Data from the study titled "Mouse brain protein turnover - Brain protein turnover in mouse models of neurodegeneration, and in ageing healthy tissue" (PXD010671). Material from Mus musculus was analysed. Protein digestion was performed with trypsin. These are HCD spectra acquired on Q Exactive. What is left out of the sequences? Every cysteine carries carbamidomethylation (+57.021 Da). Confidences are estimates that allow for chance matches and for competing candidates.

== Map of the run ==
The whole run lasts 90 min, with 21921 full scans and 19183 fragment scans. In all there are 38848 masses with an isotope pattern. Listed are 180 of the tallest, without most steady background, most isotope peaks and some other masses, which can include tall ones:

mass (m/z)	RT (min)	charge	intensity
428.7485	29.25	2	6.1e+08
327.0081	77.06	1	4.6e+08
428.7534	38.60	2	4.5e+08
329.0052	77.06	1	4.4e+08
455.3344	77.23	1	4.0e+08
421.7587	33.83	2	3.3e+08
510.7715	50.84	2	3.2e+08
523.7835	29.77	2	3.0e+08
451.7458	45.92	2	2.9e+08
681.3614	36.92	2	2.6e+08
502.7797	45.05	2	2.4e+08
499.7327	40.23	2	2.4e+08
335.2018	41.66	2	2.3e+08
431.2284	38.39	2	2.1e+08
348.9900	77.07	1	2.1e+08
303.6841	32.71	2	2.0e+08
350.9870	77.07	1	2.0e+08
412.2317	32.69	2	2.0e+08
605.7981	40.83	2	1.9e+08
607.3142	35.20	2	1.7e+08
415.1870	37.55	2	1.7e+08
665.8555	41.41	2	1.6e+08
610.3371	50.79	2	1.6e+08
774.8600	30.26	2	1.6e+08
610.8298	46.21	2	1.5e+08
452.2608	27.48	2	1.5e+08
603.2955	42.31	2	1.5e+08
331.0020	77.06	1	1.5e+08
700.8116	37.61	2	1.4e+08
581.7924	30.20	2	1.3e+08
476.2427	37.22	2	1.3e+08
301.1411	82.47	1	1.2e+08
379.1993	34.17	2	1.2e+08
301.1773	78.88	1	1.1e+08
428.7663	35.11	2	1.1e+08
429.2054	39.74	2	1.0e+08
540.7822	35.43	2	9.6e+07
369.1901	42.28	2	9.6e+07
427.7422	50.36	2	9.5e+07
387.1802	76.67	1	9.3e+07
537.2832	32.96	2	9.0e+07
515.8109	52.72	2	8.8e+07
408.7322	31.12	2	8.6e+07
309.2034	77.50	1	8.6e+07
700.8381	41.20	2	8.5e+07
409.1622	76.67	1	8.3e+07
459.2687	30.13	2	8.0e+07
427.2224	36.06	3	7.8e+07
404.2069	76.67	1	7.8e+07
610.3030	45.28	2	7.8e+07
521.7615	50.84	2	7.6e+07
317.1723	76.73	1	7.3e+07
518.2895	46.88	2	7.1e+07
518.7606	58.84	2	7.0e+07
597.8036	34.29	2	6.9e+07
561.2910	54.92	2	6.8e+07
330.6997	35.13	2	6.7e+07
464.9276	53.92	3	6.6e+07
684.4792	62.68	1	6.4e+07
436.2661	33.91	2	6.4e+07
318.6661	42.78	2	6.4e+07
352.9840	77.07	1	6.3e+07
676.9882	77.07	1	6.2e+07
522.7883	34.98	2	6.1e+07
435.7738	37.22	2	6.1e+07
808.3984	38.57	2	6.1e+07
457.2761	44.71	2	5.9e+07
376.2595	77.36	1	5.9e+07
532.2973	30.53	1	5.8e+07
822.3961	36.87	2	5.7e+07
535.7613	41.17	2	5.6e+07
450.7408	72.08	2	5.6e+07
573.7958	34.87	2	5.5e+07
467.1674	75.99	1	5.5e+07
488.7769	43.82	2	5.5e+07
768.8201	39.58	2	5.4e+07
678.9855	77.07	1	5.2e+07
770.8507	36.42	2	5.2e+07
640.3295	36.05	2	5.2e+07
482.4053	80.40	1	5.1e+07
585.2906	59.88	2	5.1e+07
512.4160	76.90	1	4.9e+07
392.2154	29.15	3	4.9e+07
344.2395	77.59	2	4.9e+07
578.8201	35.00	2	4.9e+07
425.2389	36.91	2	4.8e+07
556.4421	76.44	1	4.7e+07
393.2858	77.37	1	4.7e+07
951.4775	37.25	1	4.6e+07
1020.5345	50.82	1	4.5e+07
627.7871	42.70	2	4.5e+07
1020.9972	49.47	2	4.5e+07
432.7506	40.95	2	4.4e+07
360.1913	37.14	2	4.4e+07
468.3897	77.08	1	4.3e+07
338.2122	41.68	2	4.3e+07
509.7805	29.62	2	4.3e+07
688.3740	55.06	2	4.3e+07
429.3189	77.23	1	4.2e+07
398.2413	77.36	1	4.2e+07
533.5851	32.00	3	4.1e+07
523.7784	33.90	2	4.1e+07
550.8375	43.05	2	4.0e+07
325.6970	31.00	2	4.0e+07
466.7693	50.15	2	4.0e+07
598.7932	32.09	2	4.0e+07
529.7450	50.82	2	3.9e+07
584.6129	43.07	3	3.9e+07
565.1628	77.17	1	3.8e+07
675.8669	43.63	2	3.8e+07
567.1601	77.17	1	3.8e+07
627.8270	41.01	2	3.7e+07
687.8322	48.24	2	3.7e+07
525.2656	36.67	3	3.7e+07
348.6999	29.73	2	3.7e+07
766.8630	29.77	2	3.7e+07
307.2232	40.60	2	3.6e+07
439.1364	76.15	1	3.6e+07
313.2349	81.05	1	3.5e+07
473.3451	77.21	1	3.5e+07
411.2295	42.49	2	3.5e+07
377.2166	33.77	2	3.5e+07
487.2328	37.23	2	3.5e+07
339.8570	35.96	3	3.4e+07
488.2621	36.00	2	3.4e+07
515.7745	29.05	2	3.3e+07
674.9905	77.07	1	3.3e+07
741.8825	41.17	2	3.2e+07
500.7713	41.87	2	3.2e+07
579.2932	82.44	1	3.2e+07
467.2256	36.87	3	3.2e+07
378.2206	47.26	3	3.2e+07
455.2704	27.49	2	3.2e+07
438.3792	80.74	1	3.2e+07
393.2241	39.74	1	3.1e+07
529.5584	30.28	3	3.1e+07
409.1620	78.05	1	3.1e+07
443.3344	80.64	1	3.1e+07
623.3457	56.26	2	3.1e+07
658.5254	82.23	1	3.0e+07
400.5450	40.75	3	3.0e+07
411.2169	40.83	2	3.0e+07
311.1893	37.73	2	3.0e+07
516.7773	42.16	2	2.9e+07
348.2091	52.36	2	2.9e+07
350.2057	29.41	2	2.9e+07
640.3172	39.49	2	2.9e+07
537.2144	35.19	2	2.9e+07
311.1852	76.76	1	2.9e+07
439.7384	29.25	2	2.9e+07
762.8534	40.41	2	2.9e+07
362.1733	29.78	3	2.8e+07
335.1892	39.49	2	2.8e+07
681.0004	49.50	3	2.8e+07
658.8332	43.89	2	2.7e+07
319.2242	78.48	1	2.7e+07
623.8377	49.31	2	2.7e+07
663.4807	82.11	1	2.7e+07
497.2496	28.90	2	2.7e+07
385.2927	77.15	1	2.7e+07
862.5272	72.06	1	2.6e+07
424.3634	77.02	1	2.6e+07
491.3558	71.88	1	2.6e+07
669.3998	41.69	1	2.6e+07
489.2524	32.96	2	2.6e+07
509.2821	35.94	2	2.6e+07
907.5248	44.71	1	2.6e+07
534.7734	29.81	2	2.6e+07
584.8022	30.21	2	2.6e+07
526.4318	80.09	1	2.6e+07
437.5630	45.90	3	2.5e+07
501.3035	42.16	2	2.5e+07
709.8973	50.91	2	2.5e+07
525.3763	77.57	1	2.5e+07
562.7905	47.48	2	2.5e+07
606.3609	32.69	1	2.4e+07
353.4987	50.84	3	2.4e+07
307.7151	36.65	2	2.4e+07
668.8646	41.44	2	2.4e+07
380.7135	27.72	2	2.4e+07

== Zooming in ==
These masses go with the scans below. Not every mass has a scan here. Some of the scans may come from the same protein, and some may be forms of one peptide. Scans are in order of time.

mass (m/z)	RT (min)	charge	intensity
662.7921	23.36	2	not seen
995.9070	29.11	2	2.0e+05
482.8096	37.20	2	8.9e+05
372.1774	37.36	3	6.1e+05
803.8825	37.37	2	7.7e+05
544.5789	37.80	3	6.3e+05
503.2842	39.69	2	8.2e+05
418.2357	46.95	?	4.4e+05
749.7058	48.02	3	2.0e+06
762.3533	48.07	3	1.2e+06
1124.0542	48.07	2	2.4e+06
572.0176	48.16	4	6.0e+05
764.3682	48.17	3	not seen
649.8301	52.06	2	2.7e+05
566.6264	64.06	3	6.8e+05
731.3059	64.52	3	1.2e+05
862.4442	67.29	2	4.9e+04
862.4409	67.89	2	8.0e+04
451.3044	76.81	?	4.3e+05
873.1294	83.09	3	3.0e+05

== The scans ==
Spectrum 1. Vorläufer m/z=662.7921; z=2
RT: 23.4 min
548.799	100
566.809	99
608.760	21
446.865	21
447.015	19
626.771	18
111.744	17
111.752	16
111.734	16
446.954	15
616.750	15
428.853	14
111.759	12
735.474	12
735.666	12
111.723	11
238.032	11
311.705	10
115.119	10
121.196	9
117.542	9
What it could be: no reliable match

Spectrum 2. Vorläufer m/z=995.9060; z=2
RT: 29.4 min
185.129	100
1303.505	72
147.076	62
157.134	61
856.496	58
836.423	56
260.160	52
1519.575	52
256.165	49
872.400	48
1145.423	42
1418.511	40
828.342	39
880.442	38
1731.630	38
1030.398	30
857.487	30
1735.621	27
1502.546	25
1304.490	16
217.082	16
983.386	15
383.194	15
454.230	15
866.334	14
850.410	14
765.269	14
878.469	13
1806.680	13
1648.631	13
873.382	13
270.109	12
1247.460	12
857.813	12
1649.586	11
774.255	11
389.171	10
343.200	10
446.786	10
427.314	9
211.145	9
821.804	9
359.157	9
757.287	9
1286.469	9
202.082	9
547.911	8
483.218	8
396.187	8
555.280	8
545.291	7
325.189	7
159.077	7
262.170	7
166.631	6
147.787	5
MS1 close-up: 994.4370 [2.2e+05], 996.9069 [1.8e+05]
What it could be:
1. ALASETNGTDSNGSNSSNIQ, carrying an aluminium ion in place of three protons (+23.958 Da) at an undetermined site, 40%
Protein: Protein phosphatase 3 catalytic subunit alpha (Ppp3ca, P63328), if the peptide is right
Annotation:
- b2, 185.129
- y1, 147.076
- a2, 157.134
- y2, 260.160
- y15, 1519.575
- b3, 256.165
- y14, 1418.511
- b18, 1731.630
- y15-NH3, 1502.546
- y13, 1304.490
- int SE, 217.082
- b5-H2O, 454.230
- y18, 1806.680
- y16, 1648.631
- y12, 1247.460
- b4, 343.200
- y13-H2O, 1286.469
- int SN, 202.082
- b6-H2O, 555.280
- b4-H2O, 325.189
- int AS, 159.077

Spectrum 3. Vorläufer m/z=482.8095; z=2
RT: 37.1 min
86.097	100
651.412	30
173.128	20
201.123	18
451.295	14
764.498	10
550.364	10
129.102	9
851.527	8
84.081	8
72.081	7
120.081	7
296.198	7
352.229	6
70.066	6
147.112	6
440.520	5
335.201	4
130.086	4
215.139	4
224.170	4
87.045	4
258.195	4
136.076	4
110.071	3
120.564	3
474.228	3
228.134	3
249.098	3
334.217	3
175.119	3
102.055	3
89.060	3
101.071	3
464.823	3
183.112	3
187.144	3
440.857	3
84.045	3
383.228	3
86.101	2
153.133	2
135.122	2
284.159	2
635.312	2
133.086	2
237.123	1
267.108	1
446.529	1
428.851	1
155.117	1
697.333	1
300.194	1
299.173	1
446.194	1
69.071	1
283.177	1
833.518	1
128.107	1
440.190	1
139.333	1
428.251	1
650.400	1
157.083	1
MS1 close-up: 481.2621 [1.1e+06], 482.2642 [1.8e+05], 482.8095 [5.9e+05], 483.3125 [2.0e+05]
What it could be:
1. LSITVVQAK[+6.0201], 99%
Protein: Toll-interacting protein (Tollip, Q9QZ06)
Annotation:
- imm L/I, 86.097
- y6, 651.412
- a2, 173.128
- b2, 201.123
- y4, 451.295
- y7, 764.498
- y5, 550.364
- y8, 851.527
- imm V, 72.081
- b3-H2O, 296.198
- y3, 352.229
- y3-NH3, 335.201
- int IT, 215.139
- y2, 224.170
- int VQ, 228.134
- y3-H2O, 334.217
- imm Q, 101.071
- b2-H2O, 183.112
- int IT-CO, 187.144
- imm Q-NH3, 84.045
- y1, 153.133
- y1-H2O, 135.122
- int TVV, 300.194
- int VQA, 299.173
- y8-H2O, 833.518
- int TVVQ, 428.251

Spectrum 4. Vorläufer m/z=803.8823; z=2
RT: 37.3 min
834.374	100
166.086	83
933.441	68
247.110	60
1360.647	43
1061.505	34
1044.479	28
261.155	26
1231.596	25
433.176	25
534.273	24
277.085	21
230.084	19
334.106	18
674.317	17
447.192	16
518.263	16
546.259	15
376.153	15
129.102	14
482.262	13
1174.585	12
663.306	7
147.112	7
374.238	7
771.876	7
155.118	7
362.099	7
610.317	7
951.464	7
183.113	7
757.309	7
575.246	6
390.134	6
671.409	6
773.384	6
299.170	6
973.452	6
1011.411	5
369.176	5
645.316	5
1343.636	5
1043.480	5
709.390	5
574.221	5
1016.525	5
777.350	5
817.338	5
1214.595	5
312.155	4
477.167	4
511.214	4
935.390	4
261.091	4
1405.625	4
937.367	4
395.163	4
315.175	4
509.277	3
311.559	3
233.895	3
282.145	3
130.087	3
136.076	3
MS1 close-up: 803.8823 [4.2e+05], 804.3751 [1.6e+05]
What it could be:
1. VM[+15.9949]EGLQVGNECLNK, 99%
Protein: Charged multivesicular body protein 6 (Chmp6, P0C0A3)
Annotation:
- y7, 834.374
- y8, 933.441
- b2, 247.110
- y12, 1360.647
- y9, 1061.505
- y9-NH3, 1044.479
- y2, 261.155
- y11, 1231.596
- b4, 433.176
- y4, 534.273
- int M[+15.9949]E, 277.085
- int M[+15.9949]EG, 334.106
- b6, 674.317
- int M[+15.9949]EGL, 447.192
- a5, 518.263
- b5, 546.259
- b3, 376.153
- y1-H2O, 129.102
- b5-CH4SO, 482.262
- y10, 1174.585
- y5, 663.306
- y1, 147.112
- y3, 374.238
- p-CH4SO++, 771.876
- b6-CH4SO, 610.317
- b2-CH4SO, 183.113
- b7, 773.384
- int GLQ, 299.170
- b4-CH4SO, 369.176
- y9-H2O, 1043.480
- b7-CH4SO, 709.390
- y6, 777.350
- b3-CH4SO, 312.155
- y1-NH3, 130.087

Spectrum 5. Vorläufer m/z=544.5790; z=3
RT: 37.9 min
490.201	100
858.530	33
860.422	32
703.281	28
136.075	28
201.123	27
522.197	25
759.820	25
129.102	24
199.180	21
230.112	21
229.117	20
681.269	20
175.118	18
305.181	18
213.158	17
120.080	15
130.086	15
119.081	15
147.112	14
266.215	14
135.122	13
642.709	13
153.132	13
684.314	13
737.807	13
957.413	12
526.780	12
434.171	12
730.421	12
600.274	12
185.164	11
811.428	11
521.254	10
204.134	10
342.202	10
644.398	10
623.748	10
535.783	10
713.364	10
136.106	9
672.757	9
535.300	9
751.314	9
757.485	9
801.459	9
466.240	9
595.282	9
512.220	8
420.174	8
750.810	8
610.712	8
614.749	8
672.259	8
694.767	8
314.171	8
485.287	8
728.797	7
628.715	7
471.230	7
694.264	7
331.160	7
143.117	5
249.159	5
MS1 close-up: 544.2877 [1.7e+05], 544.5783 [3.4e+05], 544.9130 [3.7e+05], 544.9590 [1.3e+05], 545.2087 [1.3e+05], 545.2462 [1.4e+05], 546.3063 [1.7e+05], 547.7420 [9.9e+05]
What it could be:
1. ILDETQEAVEYQR with a calcium ion in place of two protons (+37.947 Da); the site is not settled, 90%
Protein: Charged multivesicular body protein 6 (Chmp6, P0C0A3)
Annotation:
- y11++, 703.281
- imm Y, 136.075
- y12++, 759.820
- a2, 199.180
- y1, 175.118
- b3, 342.202
- y12-NH3++, 751.314
- y3, 466.240
- y4, 595.282
- y12-H2O++, 750.810
- y11-NH3++, 694.767

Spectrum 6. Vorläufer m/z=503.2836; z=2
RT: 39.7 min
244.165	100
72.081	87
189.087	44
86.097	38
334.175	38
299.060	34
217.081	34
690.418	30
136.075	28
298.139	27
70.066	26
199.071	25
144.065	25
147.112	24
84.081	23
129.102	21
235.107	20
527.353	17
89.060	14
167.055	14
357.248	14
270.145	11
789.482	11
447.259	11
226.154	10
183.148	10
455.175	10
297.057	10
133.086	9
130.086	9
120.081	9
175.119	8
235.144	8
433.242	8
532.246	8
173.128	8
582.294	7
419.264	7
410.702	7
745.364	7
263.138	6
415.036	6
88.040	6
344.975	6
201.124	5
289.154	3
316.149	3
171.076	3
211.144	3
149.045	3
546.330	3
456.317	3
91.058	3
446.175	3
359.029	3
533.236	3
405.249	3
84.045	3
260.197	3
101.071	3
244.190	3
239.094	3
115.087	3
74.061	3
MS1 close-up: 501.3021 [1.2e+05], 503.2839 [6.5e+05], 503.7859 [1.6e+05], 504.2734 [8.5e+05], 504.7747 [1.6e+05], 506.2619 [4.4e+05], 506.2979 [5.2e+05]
What it could be:
1. DTVYAVIPK, 99%
Protein: ATP synthase mitochondrial F1 complex assembly factor 1 (Atpaf1, Q811I0)
Annotation:
- y2, 244.165
- imm V, 72.081
- a2, 189.087
- imm L/I, 86.097
- int VYA, 334.175
- b2, 217.081
- y6, 690.418
- imm Y, 136.075
- b3-H2O, 298.139
- imm P, 70.066
- b2-H2O, 199.071
- y1, 147.112
- imm K-NH3, 84.081
- y1-H2O, 129.102
- int YA, 235.107
- y5, 527.353
- y3, 357.248
- y7, 789.482
- int YAVI, 447.259
- y2-H2O, 226.154
- int IP-CO, 183.148
- y1-NH3, 130.086
- int VY-CO, 235.144
- int VYAV, 433.242
- int TV-CO, 173.128
- int VY, 263.138
- a1, 88.040
- int TV, 201.124
- b3, 316.149
- int IP, 211.144
- y4, 456.317
- imm T, 74.061

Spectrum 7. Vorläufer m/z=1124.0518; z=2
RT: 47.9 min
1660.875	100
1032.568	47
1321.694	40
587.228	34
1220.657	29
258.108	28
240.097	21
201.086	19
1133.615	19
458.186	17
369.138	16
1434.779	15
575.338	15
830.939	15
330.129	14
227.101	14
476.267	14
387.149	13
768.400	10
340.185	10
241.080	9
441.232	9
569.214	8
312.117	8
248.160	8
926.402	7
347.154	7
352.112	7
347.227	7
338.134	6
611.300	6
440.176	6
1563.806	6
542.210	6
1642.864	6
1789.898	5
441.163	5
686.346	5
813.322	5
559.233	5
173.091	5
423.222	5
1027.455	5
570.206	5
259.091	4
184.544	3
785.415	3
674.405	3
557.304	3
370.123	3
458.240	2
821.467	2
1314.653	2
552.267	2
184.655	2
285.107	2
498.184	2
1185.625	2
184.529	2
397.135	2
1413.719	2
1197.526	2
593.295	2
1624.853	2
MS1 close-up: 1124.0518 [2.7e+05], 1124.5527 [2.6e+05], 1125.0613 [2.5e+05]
What it could be:
1. AEEQEPELTSTPNFVVEVTK, 99%
Protein: a variant or close relative of Complement component 1 Q subcomponent-binding protein, mitochondrial (C1qbp, O35658)
Annotation:
- y15, 1660.875
- y9, 1032.568
- y12, 1321.694
- b5, 587.228
- y11, 1220.657
- int EQ, 258.108
- int EQ-H2O, 240.097
- b2, 201.086
- y10, 1133.615
- b4, 458.186
- int EEQ-H2O, 369.138
- y13, 1434.779
- y5, 575.338
- y15++, 830.939
- b3, 330.129
- int EP, 227.101
- y4, 476.267
- int EEQ, 387.149
- int PEL, 340.185
- int EE-H2O, 241.080
- int PELT, 441.232
- b5-H2O, 569.214
- b3-H2O, 312.117
- y2, 248.160
- b8, 926.402
- y3, 347.227
- b4-H2O, 440.176
- y14, 1563.806
- y15-H2O, 1642.864
- y16, 1789.898
- b4-NH3, 441.163
- int PNFVVE, 686.346
- b7, 813.322
- a5, 559.233
- a2, 173.091
- b9, 1027.455
- b5-NH3, 570.206
- int EE, 259.091
- y6, 674.405
- int PNFVV, 557.304
- int PNFV, 458.240
- y7, 821.467
- b11-H2O, 1197.526

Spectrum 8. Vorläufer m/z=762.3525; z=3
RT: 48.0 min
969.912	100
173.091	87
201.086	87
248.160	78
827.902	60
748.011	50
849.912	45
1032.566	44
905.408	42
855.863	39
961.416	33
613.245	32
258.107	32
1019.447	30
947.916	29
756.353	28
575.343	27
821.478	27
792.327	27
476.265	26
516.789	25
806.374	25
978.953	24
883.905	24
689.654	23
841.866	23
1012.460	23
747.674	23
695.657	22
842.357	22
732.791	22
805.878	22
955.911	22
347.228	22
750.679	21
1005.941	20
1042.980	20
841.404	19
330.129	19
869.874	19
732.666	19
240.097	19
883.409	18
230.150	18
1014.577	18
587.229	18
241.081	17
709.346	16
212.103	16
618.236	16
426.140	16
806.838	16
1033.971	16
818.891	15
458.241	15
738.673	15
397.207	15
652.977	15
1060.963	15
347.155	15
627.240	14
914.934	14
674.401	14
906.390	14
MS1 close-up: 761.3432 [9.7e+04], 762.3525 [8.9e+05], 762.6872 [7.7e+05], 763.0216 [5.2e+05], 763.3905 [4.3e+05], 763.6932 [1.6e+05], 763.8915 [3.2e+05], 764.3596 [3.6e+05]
Relative to scan 7, the neutral mass is about 37.95 Da heavier. The peaks in common include scan 7's b5, y2, y3, y4, y5, y6, y7 and y9. Moved by the same mass, divided by the ion's charge: that scan's y15++ to 849.912.
What it could be:
1. AEEQEPELTSTPNFVVEVTK and a calcium ion in place of two protons (+37.947 Da), position not fixed by the fragments, 90%
Protein: a variant or close relative of Complement component 1 Q subcomponent-binding protein, mitochondrial (C1qbp, O35658)
Annotation:
- a2, 173.091
- b2, 201.086
- y2, 248.160
- y15++, 849.912
- y9, 1032.566
- p-H2O+++, 756.353
- y5, 575.343
- y7, 821.478
- y4, 476.265
- y9++, 516.789
- y18+++, 695.657
- y3, 347.228
- y18++, 1042.980
- y15-NH3++, 841.404
- b3, 330.129
- y2-H2O, 230.150
- b5, 587.229
- y18-H2O++, 1033.971
- int PNFV, 458.241
- y19+++, 738.673
- y6, 674.401

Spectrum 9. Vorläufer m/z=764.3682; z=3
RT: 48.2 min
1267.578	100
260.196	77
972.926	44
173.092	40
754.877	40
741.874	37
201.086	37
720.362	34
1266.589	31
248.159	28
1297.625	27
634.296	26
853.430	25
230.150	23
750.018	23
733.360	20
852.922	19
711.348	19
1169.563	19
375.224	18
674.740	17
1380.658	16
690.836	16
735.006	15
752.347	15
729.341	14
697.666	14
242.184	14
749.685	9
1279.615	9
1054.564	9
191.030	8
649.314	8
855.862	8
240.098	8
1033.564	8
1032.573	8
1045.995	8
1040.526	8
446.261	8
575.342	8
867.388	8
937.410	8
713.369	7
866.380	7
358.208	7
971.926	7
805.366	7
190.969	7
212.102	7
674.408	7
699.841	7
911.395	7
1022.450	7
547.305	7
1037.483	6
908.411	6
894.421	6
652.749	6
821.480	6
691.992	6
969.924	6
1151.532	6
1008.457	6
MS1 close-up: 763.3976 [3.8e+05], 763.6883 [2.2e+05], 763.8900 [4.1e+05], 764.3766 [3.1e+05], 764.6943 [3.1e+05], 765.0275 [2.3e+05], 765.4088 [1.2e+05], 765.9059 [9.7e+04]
What it could be:
1. AEEQ[+0.9840]EPERTSTPNFVVEVTK, 35%
2. AEEQEPERTSTPN[+0.9840]FVVEVTK, 30%
3. AEEQEPERTSTPNFVVEVTK selected as M+1, 5%
Protein: Complement component 1 Q subcomponent-binding protein, mitochondrial (C1qbp, O35658), if the peptide is right
Annotation, taking the likeliest candidate:
- b17++, 972.926
- a2, 173.092
- b2, 201.086
- y2, 248.159
- y2-H2O, 230.150
- y9, 1032.573
- y18++, 1045.995
- y5, 575.342
- y6, 674.408
- y18-NH3++, 1037.483
- b16++, 908.411
- y7, 821.480

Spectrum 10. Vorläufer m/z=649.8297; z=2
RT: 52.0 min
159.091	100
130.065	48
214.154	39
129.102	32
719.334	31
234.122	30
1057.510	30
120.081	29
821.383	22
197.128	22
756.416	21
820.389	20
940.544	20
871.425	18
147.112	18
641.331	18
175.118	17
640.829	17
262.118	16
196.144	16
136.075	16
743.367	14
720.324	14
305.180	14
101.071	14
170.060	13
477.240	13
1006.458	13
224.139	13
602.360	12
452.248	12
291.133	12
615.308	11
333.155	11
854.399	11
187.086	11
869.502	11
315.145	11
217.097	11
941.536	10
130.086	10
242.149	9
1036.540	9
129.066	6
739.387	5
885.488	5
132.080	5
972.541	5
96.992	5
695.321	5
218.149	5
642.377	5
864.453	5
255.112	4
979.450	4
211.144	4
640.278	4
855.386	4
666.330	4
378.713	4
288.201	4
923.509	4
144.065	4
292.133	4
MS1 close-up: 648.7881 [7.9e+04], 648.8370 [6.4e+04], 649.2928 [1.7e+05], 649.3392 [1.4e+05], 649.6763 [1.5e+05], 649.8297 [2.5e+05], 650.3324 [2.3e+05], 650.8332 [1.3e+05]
What it could be:
1. QIWQQYFSAK, 99%
Protein: ATP synthase mitochondrial F1 complex assembly factor 1 (Atpaf1, Q811I0)
Annotation:
- imm W, 159.091
- a2, 214.154
- y1-H2O, 129.102
- y8, 1057.510
- imm F, 120.081
- y7, 871.425
- y1, 147.112
- imm Y, 136.075
- y6, 743.367
- y3, 305.180
- a1, 101.071
- b2-H2O, 224.139
- y4, 452.248
- y5, 615.308
- y7-NH3, 854.399
- int WQ, 315.145
- y1-NH3, 130.086
- b2, 242.149
- y2, 218.149
- b5-H2O, 666.330

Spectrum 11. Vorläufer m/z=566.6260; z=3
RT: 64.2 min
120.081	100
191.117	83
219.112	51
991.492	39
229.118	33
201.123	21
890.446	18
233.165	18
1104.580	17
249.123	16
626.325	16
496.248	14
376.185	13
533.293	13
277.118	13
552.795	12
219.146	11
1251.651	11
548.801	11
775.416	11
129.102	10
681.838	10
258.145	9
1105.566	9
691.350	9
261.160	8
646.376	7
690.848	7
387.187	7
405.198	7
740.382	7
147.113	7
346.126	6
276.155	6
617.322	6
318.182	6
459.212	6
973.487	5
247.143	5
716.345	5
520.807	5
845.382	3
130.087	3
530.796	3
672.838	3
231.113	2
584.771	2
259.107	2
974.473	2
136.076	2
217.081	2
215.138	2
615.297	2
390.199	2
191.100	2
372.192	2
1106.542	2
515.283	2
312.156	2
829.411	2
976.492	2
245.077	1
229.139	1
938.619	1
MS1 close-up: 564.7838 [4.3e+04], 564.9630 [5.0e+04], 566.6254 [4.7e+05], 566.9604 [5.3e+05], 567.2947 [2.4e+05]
What it could be:
1. AFVEFLTDEIKEEK, 99%
Protein: Complement component 1 Q subcomponent-binding protein, mitochondrial (C1qbp, O35658)
Annotation:
- imm F, 120.081
- a2, 191.117
- b2, 219.112
- y8, 991.492
- int VE, 229.118
- int VE-CO, 201.123
- y7, 890.446
- int FL-CO, 233.165
- y9, 1104.580
- int EF-CO, 249.123
- y10++, 626.325
- y8++, 496.248
- int FVE, 376.185
- y4, 533.293
- int EF, 277.118
- y9++, 552.795
- y10, 1251.651
- y6, 775.416
- y1-H2O, 129.102
- y11-H2O++, 681.838
- y2-H2O, 258.145
- y11++ isotope, 691.350
- int FL, 261.160
- y5, 646.376
- y11++, 690.848
- y3-H2O, 387.187
- y3, 405.198
- y12++, 740.382
- y1, 147.113
- int TDE, 346.126
- y2, 276.155
- y10-H2O++, 617.322
- b3, 318.182
- int LTDE, 459.212
- y8-H2O, 973.487
- int FV, 247.143
- y1-NH3, 130.087
- int EF-H2O, 259.107
- y8-NH3, 974.473
- int TD, 217.081
- int LT, 215.138
- int EFL, 390.199
- int EFL-H2O, 372.192
- y4-H2O, 515.283
- int DE, 245.077

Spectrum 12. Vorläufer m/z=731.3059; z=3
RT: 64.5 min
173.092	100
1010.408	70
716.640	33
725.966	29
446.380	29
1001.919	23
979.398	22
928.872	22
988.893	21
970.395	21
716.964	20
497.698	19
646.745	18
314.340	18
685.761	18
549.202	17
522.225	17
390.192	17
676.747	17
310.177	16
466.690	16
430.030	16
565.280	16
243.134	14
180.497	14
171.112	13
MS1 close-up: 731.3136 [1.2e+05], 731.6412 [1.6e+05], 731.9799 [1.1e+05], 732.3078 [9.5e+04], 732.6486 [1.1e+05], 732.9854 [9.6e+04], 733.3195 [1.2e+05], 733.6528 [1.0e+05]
What it could be: unidentified

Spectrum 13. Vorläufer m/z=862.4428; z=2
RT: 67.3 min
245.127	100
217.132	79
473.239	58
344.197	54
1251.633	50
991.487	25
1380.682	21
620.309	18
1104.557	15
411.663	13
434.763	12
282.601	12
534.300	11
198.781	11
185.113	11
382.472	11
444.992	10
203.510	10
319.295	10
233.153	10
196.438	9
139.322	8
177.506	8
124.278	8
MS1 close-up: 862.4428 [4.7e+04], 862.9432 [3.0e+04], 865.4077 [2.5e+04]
What it could be:
1. [+26.0157]-AFVEFLTDEIKEEK, 40%
Protein: Complement component 1 Q subcomponent-binding protein, mitochondrial (C1qbp, O35658), if the peptide is right
Annotation:
- b2, 245.127
- a2, 217.132
- b4, 473.239
- b3, 344.197
- y10, 1251.633
- y8, 991.487
- y11, 1380.682
- b5, 620.309
- y9, 1104.557

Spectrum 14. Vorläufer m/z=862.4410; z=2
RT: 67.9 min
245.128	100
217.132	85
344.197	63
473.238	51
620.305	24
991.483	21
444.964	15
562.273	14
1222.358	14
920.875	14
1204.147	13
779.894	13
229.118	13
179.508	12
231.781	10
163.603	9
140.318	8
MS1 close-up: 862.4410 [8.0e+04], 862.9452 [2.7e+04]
What it could be:
1. [+26.0157]-AFVEFLTDEIKEEK, 40%
Protein: Complement component 1 Q subcomponent-binding protein, mitochondrial (C1qbp, O35658), if the peptide is right
Annotation:
- b2, 245.128
- a2, 217.132
- b3, 344.197
- b4, 473.238
- b5, 620.305
- y8, 991.483
- int VE, 229.118

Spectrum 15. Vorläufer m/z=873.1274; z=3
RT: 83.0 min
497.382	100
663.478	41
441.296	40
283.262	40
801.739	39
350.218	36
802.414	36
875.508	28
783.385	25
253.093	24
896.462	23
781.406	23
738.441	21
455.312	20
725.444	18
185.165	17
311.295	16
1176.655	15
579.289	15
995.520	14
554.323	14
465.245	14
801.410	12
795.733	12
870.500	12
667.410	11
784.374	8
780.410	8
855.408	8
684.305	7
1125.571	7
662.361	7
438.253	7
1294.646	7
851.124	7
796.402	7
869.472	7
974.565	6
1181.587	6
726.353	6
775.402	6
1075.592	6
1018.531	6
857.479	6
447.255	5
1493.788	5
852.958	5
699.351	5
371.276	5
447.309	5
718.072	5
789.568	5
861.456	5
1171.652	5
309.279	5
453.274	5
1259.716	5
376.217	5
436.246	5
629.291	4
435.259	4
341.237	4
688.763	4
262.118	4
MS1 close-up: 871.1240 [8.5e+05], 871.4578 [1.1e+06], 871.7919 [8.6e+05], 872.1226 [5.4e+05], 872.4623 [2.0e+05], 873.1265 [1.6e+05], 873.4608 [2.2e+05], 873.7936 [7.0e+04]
What it could be:
1. VIHDNFGIVEGLM[+15.9949]TTVHAITATQK[+6.0201], 99%
Protein: Glyceraldehyde-3-phosphate dehydrogenase (Gapdh, P16858)
Annotation:
- b3, 350.218
- y22+++, 802.414
- y8, 875.508
- b7, 783.385
- b8, 896.462
- y7, 738.441
- a2, 185.165
- y11, 1176.655
- b5, 579.289
- b9, 995.520
- y5, 554.323
- b4, 465.245
- y6, 667.410
- y21-H2O++, 1125.571
- y12++, 662.361
- y8++, 438.253
- y9, 974.565
- b11, 1181.587
- b6, 726.353
- y8-H2O, 857.479
- y14, 1493.788
- y16-NH3++, 852.958
- y16++, 861.456
- y4, 453.274
- y4-NH3, 436.246
- y4-H2O, 435.259

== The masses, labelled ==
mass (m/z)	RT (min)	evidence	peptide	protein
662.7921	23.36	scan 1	unlabelled	-
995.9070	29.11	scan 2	ALASETNGTDSNGSNSSNIQ plus an aluminium ion in place of three protons (+23.958 Da), site not determined (only a guess)	Ppp3ca, if the peptide is right
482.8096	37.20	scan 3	LSITVVQAK[+6.0201]	Tollip
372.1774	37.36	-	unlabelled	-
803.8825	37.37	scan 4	VM[+15.9949]EGLQVGNECLNK	Chmp6
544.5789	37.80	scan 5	ILDETQEAVEYQR, carrying a calcium ion in place of two protons (+37.947 Da) at an undetermined site	Chmp6
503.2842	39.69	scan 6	DTVYAVIPK	Atpaf1
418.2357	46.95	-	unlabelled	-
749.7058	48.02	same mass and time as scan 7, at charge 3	AEEQEPELTSTPNFVVEVTK	a variant or close relative of C1qbp
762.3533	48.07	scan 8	AEEQEPELTSTPNFVVEVTK and a calcium ion in place of two protons (+37.947 Da), position not fixed by the fragments	a variant or close relative of C1qbp
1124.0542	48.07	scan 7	AEEQEPELTSTPNFVVEVTK	a variant or close relative of C1qbp
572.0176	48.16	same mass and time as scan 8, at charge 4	AEEQEPELTSTPNFVVEVTK plus a calcium ion in place of two protons (+37.947 Da), site not determined	a variant or close relative of C1qbp
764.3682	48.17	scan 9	AEEQ[+0.9840]EPERTSTPNFVVEVTK (only a guess)	C1qbp, if the peptide is right
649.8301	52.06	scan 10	QIWQQYFSAK	Atpaf1
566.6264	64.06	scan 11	AFVEFLTDEIKEEK	C1qbp
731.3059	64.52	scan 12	unlabelled	-
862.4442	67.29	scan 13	[+26.0157]-AFVEFLTDEIKEEK (only a guess)	C1qbp, if the peptide is right
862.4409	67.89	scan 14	[+26.0157]-AFVEFLTDEIKEEK (only a guess)	C1qbp, if the peptide is right
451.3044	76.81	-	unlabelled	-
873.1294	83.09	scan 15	VIHDNFGIVEGLM[+15.9949]TTVHAITATQK[+6.0201]	Gapdh

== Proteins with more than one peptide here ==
- Scans 4 and 5: 2 peptides of Charged multivesicular body protein 6 (Chmp6, P0C0A3). These scans cover residues 100-113 and 126-138 of its 200 residues.
- Scans 6 and 10: 2 peptides of ATP synthase mitochondrial F1 complex assembly factor 1 (Atpaf1, Q811I0). These scans cover residues 159-177 of its 324 residues.
- Scans 7, 8 and 11: 2 peptides of Complement component 1 Q subcomponent-binding protein, mitochondrial (C1qbp, O35658) or of its close relatives. Scans 9, 13 and 14 may belong here too.